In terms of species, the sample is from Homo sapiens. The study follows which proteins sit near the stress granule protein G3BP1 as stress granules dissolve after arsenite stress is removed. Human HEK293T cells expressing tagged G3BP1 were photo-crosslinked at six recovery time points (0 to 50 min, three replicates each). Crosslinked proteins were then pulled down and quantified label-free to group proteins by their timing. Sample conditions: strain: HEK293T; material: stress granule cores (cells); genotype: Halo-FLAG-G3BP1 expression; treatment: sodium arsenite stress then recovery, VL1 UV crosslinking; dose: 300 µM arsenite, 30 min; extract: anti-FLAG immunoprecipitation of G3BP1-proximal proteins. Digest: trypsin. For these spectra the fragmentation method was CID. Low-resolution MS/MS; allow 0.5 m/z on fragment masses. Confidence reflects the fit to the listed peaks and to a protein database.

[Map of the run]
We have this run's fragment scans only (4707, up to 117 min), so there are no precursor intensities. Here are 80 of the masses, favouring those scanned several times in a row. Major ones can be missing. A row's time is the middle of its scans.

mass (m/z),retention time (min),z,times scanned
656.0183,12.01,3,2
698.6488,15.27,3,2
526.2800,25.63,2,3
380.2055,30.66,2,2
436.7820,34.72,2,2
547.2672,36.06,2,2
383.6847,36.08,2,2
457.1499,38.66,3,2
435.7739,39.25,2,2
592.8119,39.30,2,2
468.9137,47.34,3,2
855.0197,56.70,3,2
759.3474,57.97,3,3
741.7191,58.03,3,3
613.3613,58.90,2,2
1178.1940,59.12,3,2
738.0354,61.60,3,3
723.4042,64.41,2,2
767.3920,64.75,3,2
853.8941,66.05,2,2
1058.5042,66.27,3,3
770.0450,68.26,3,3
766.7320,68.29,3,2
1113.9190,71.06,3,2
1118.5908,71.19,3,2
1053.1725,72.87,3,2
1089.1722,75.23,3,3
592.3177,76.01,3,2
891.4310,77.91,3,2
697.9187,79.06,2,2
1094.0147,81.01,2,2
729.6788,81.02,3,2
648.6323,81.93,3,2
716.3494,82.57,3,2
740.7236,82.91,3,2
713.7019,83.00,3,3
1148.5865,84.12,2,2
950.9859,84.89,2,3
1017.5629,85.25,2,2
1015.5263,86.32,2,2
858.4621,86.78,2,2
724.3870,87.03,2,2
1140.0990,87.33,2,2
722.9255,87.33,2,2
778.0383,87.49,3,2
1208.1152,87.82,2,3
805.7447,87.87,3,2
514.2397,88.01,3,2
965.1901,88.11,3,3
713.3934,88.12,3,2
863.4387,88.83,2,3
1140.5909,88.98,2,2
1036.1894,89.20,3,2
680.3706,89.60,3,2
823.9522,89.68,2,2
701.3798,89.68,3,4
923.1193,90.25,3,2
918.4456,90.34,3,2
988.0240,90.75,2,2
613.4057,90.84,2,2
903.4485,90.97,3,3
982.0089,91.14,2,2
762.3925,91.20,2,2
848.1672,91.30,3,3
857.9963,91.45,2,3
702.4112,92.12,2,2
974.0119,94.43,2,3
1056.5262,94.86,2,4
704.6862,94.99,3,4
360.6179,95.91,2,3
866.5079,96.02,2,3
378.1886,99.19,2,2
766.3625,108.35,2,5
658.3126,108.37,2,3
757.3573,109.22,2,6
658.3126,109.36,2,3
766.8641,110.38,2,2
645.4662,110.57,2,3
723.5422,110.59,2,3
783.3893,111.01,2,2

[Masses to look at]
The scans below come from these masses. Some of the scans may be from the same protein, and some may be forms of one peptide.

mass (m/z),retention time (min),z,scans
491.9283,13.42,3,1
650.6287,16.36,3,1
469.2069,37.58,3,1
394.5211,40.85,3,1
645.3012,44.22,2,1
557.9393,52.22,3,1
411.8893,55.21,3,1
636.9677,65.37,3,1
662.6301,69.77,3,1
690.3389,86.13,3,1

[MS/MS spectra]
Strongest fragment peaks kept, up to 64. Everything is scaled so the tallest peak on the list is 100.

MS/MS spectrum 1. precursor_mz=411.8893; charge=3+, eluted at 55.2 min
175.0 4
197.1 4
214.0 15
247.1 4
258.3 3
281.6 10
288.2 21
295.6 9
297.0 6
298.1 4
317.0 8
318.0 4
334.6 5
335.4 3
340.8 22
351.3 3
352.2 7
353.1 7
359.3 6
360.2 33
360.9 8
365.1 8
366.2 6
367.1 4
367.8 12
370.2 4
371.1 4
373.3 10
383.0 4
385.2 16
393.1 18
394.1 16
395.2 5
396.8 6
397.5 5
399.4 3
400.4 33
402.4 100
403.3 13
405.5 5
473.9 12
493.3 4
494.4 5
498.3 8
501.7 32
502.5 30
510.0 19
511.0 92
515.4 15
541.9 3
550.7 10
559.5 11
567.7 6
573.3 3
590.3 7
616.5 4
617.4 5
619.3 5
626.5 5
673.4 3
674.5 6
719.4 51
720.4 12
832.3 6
Leading candidate: VNPALAELNLR plus an aluminium ion in place of three protons (+23.958 Da), site not determined
Est. probability: 0.90
Peaks accounted for: [(175.0, "y_1"), (214.0, "b_2"), (288.2, "y_2"), (360.2, "b_7^2"), (370.2, "y_6^2"), (385.2, "y_3-NH3"), (402.4, "y_3"), (403.3, "y_3 M+1"), (473.9, "b_9^2"), (511.0, "y_9^2"), (515.4, "y_4"), (719.4, "b_7"), (720.4, "b_7 M+1"), (832.3, "b_8")]

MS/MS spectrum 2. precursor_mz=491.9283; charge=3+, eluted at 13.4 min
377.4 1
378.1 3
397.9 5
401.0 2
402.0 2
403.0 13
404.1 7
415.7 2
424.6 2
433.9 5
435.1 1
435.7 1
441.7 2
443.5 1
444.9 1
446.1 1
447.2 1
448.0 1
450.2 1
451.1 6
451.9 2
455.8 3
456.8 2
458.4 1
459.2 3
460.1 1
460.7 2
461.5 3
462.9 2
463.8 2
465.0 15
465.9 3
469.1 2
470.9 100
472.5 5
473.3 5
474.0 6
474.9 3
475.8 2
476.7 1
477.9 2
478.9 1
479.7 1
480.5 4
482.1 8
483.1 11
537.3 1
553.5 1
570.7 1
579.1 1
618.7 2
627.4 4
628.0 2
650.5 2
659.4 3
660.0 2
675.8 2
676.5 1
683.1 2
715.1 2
Leading candidate: VGAGISTPSGIPDFR
Est. probability: 0.90
Peaks accounted for: [(470.9, "b_11^2"), (659.4, "y_13^2")]

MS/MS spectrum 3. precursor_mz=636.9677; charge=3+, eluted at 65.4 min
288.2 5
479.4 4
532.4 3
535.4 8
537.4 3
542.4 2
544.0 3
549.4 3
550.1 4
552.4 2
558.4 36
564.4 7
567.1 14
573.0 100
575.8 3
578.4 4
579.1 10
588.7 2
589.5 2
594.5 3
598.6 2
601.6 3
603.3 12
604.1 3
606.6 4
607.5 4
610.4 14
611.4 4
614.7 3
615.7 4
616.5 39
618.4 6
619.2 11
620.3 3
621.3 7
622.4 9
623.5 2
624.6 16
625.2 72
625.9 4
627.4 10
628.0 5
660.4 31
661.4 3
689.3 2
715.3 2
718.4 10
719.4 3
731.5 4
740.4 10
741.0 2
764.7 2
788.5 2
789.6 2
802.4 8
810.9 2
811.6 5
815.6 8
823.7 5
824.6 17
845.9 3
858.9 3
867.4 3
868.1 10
Leading candidate: SSSPAPADIAQTVQEDLR and an aluminium ion in place of three protons (+23.958 Da), position not fixed by the fragments
Est. probability: 0.40
Peaks accounted for: [(288.2, "y_2"), (532.4, "y_4"), (616.5, "b_13-H2O^2"), (625.2, "b_13^2"), (660.4, "y_5"), (661.4, "y_5 M+1"), (740.4, "y_13^2"), (802.4, "b_16-H2O^2"), (815.6, "y_15-H2O^2"), (824.6, "y_15^2"), (868.1, "y_16^2 or b_17^2")]

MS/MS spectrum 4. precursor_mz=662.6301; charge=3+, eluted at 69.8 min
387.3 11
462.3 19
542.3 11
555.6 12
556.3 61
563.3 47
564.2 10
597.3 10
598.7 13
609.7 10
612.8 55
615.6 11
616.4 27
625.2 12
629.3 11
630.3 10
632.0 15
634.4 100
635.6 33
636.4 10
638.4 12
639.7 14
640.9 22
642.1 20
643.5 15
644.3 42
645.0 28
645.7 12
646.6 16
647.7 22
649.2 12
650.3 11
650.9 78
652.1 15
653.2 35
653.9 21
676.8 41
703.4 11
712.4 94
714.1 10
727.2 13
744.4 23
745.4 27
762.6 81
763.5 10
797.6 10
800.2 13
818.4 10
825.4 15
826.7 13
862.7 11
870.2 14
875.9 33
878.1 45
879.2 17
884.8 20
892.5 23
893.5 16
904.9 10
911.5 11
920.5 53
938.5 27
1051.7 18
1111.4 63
Leading candidate: TQLEELEDELQATEDAK plus an aluminium ion in place of three protons (+23.958 Da), site not determined
Est. probability: 0.40
Peaks accounted for: [(462.3, "y_4"), (556.3, "b_9^2"), (563.3, "y_5"), (564.2, "y_5 M+1"), (612.8, "b_10^2"), (616.4, "y_6-H2O"), (634.4, "y_6"), (676.8, "b_11^2"), (712.4, "b_12^2"), (744.4, "y_7-H2O"), (745.4, "y_7-NH3"), (762.6, "y_7"), (763.5, "y_7 M+1"), (884.8, "b_15^2"), (920.5, "b_16^2"), (1111.4, "b_9")]

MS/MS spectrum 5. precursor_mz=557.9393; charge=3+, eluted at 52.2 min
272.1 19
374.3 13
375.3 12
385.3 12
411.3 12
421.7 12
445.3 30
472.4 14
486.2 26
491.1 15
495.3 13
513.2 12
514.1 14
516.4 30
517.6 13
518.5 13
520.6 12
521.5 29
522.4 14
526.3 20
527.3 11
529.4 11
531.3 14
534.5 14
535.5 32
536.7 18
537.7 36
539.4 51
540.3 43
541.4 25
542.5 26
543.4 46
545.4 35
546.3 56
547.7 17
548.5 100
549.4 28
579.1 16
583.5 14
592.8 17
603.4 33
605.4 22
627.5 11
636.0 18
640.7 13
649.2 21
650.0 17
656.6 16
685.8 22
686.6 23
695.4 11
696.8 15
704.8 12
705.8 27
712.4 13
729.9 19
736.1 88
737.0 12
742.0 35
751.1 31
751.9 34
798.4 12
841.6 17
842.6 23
Leading candidate: SSSLTPGIGGPDSM[Oxidation]PPR
Est. probability: 0.85
Peaks accounted for: [(272.1, "y_2"), (516.4, "y_4"), (517.6, "y_4 M+1"), (535.5, "b_12^2"), (579.1, "b_13^2"), (603.4, "y_5"), (649.2, "y_13^2"), (705.8, "y_14^2")]

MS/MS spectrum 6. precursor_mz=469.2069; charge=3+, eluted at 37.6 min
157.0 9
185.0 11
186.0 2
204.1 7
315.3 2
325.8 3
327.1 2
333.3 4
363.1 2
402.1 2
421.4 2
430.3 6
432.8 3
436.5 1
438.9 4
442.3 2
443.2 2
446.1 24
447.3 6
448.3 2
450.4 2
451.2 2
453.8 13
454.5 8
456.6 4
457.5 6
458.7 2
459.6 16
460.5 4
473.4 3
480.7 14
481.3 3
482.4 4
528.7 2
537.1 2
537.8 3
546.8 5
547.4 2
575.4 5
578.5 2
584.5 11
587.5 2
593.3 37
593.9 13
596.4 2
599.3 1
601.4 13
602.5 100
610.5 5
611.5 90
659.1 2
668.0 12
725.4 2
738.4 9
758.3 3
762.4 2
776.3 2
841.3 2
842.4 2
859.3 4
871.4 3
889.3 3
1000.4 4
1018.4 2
Leading candidate: no reliable match

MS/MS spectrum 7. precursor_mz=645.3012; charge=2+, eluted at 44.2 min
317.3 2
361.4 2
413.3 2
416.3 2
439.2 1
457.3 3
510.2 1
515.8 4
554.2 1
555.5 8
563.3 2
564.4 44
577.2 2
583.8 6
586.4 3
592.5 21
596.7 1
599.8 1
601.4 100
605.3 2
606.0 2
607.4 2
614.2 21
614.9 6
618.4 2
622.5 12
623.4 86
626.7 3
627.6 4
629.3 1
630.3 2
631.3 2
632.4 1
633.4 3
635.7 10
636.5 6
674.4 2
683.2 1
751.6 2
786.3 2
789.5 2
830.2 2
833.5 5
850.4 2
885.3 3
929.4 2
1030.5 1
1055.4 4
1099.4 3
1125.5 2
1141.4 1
Leading candidate: TNAENEFVTIK with an aluminium ion in place of three protons (+23.958 Da); the site is not settled
Est. probability: 0.40
Peaks accounted for: [(607.4, "y_5"), (833.5, "y_7-NH3"), (929.4, "b_8")]

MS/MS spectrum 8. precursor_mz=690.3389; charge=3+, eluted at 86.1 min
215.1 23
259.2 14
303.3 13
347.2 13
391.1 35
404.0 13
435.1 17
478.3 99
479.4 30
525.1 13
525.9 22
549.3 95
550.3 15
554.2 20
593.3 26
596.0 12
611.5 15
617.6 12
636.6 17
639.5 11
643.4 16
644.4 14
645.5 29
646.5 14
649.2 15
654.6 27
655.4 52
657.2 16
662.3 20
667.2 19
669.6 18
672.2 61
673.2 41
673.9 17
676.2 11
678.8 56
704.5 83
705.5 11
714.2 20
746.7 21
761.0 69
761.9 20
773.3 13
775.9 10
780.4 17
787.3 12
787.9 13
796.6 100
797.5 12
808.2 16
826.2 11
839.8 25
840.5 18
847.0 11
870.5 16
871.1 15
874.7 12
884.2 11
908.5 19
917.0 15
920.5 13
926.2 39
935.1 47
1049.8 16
Leading candidate: SLEAEILQLQEELASSER with an aluminium ion in place of three protons (+23.958 Da) (unlocalised)
Est. probability: 0.90
Peaks accounted for: [(391.1, "y_3"), (478.3, "y_4"), (479.4, "y_4 M+1"), (525.1, "y_9^2"), (549.3, "y_5"), (550.3, "y_5 M+1"), (554.2, "b_5"), (645.5, "y_11^2"), (662.3, "y_6"), (667.2, "b_6"), (704.5, "b_12^2"), (761.0, "b_13^2"), (780.4, "b_7"), (796.6, "b_14^2"), (870.5, "y_15^2"), (908.5, "b_8"), (920.5, "y_8"), (935.1, "y_16^2")]

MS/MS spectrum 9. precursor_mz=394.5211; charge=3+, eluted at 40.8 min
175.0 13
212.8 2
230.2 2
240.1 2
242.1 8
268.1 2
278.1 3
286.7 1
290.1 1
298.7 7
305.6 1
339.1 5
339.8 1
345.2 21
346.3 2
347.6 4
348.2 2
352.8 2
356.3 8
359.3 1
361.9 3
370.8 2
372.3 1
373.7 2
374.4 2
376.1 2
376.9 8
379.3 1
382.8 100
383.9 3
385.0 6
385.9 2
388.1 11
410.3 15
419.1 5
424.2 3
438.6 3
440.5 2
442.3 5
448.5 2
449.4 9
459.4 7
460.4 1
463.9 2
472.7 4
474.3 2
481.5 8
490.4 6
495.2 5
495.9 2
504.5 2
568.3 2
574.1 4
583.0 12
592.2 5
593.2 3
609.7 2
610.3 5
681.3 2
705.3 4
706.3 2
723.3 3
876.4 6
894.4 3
Leading candidate: QGVDADINGLR, carrying an aluminium ion in place of three protons (+23.958 Da) at an undetermined site
Est. probability: 0.90
Peaks accounted for: [(175.0, "y_1"), (345.2, "y_3"), (410.3, "b_8-H2O^2"), (424.2, "b_4"), (442.3, "y_4-NH3"), (449.4, "y_8^2"), (459.4, "y_4"), (460.4, "y_4 M+1"), (495.2, "b_5"), (610.3, "b_6"), (723.3, "b_7"), (894.4, "b_9")]

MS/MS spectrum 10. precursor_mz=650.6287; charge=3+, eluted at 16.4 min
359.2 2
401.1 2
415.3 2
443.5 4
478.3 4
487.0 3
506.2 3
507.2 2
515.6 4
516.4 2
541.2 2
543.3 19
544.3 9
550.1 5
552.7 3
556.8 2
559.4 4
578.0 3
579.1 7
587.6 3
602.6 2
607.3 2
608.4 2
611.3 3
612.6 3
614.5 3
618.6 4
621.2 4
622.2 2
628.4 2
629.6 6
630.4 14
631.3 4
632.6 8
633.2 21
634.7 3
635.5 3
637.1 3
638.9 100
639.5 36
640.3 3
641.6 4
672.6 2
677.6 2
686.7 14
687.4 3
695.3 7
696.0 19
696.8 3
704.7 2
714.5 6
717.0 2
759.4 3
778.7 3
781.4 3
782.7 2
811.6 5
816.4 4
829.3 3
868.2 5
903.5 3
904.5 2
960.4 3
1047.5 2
Leading candidate: RSLSVSSEEEEPDDGWK
Est. probability: 0.85
Peaks accounted for: [(543.3, "b_5"), (544.3, "b_5 M+1"), (630.4, "b_6"), (631.3, "b_6 M+1")]

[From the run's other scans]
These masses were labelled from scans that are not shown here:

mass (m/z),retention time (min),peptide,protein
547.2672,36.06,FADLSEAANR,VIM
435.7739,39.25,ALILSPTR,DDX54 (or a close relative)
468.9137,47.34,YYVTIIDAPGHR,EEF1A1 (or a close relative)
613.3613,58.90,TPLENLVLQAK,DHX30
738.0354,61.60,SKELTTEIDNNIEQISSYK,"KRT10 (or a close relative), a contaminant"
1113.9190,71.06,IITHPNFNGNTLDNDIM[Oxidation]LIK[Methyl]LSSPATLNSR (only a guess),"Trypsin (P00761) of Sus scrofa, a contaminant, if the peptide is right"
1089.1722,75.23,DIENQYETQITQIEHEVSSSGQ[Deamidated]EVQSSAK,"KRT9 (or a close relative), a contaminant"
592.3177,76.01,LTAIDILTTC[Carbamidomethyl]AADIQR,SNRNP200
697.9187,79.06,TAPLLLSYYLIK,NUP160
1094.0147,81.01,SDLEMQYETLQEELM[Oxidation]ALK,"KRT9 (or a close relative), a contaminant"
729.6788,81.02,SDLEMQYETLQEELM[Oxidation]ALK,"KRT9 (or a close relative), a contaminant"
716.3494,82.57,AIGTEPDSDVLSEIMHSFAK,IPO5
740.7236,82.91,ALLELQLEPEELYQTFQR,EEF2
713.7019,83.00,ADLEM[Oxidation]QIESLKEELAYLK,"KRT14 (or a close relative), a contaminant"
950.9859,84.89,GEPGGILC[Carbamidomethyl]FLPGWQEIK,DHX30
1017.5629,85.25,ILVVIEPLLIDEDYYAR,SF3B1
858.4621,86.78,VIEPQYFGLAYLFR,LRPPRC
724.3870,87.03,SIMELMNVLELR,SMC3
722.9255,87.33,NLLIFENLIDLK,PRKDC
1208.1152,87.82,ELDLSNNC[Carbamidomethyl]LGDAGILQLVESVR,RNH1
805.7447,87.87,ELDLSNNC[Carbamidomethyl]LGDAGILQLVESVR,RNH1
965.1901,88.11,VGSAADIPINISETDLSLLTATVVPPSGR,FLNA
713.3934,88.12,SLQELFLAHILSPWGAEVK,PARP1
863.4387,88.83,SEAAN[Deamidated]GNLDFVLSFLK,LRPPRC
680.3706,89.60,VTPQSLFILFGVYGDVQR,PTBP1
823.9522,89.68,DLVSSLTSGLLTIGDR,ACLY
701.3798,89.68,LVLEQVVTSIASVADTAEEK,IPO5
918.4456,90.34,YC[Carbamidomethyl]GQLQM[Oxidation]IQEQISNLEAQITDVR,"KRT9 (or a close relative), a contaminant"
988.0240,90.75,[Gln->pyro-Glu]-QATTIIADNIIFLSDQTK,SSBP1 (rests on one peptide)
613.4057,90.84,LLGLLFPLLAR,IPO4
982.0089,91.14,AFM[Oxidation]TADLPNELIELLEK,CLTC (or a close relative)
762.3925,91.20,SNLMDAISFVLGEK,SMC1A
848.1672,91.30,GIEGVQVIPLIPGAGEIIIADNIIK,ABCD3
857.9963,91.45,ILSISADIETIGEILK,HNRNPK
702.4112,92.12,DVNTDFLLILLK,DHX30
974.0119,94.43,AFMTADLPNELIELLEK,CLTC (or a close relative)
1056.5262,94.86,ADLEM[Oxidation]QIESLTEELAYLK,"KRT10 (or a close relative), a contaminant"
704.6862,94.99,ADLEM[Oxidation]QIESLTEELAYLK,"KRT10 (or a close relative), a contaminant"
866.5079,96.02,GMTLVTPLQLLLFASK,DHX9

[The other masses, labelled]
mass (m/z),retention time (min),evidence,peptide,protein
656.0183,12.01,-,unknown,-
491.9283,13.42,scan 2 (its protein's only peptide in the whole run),VGAGISTPSGIPDFR,SIRT3 (rests on one peptide)
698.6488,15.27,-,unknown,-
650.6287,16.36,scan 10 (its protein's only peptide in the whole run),RSLSVSSEEEEPDDGWK,HMX2 (rests on one peptide)
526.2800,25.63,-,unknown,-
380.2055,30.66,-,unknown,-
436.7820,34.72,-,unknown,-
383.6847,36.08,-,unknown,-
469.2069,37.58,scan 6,unknown,-
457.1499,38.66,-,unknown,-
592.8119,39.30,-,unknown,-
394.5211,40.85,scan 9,QGVDADINGLR with an aluminium ion in place of three protons (+23.958 Da) (unlocalised),"KRT9 (or a close relative), a contaminant"
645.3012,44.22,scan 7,TNAENEFVTIK with an aluminium ion in place of three protons (+23.958 Da); the site is not settled (only a guess),"KRT1 (or a close relative), a contaminant, if the peptide is right"
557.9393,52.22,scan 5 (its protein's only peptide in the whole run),SSSLTPGIGGPDSM[Oxidation]PPR,SHISA7 (rests on one peptide)
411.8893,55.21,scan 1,VNPALAELNLR + an aluminium ion in place of three protons (+23.958 Da) (site open),RNH1
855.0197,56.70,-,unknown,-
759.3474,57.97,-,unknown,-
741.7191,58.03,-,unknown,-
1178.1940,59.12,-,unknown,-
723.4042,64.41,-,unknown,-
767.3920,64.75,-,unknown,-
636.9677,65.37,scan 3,"SSSPAPADIAQTVQEDLR, carrying an aluminium ion in place of three protons (+23.958 Da) at an undetermined site (only a guess)","G3BP1, if the peptide is right"
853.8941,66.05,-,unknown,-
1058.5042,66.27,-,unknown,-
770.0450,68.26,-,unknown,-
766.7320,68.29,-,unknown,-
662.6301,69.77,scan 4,TQLEELEDELQATEDAK with an aluminium ion in place of three protons (+23.958 Da); the site is not settled (only a guess),"MYH10 (or a close relative), if the peptide is right"
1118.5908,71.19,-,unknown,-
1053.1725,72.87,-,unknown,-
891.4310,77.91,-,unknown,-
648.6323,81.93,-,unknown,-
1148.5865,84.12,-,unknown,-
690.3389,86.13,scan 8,"SLEAEILQLQEELASSER, carrying an aluminium ion in place of three protons (+23.958 Da) at an undetermined site",MYH10
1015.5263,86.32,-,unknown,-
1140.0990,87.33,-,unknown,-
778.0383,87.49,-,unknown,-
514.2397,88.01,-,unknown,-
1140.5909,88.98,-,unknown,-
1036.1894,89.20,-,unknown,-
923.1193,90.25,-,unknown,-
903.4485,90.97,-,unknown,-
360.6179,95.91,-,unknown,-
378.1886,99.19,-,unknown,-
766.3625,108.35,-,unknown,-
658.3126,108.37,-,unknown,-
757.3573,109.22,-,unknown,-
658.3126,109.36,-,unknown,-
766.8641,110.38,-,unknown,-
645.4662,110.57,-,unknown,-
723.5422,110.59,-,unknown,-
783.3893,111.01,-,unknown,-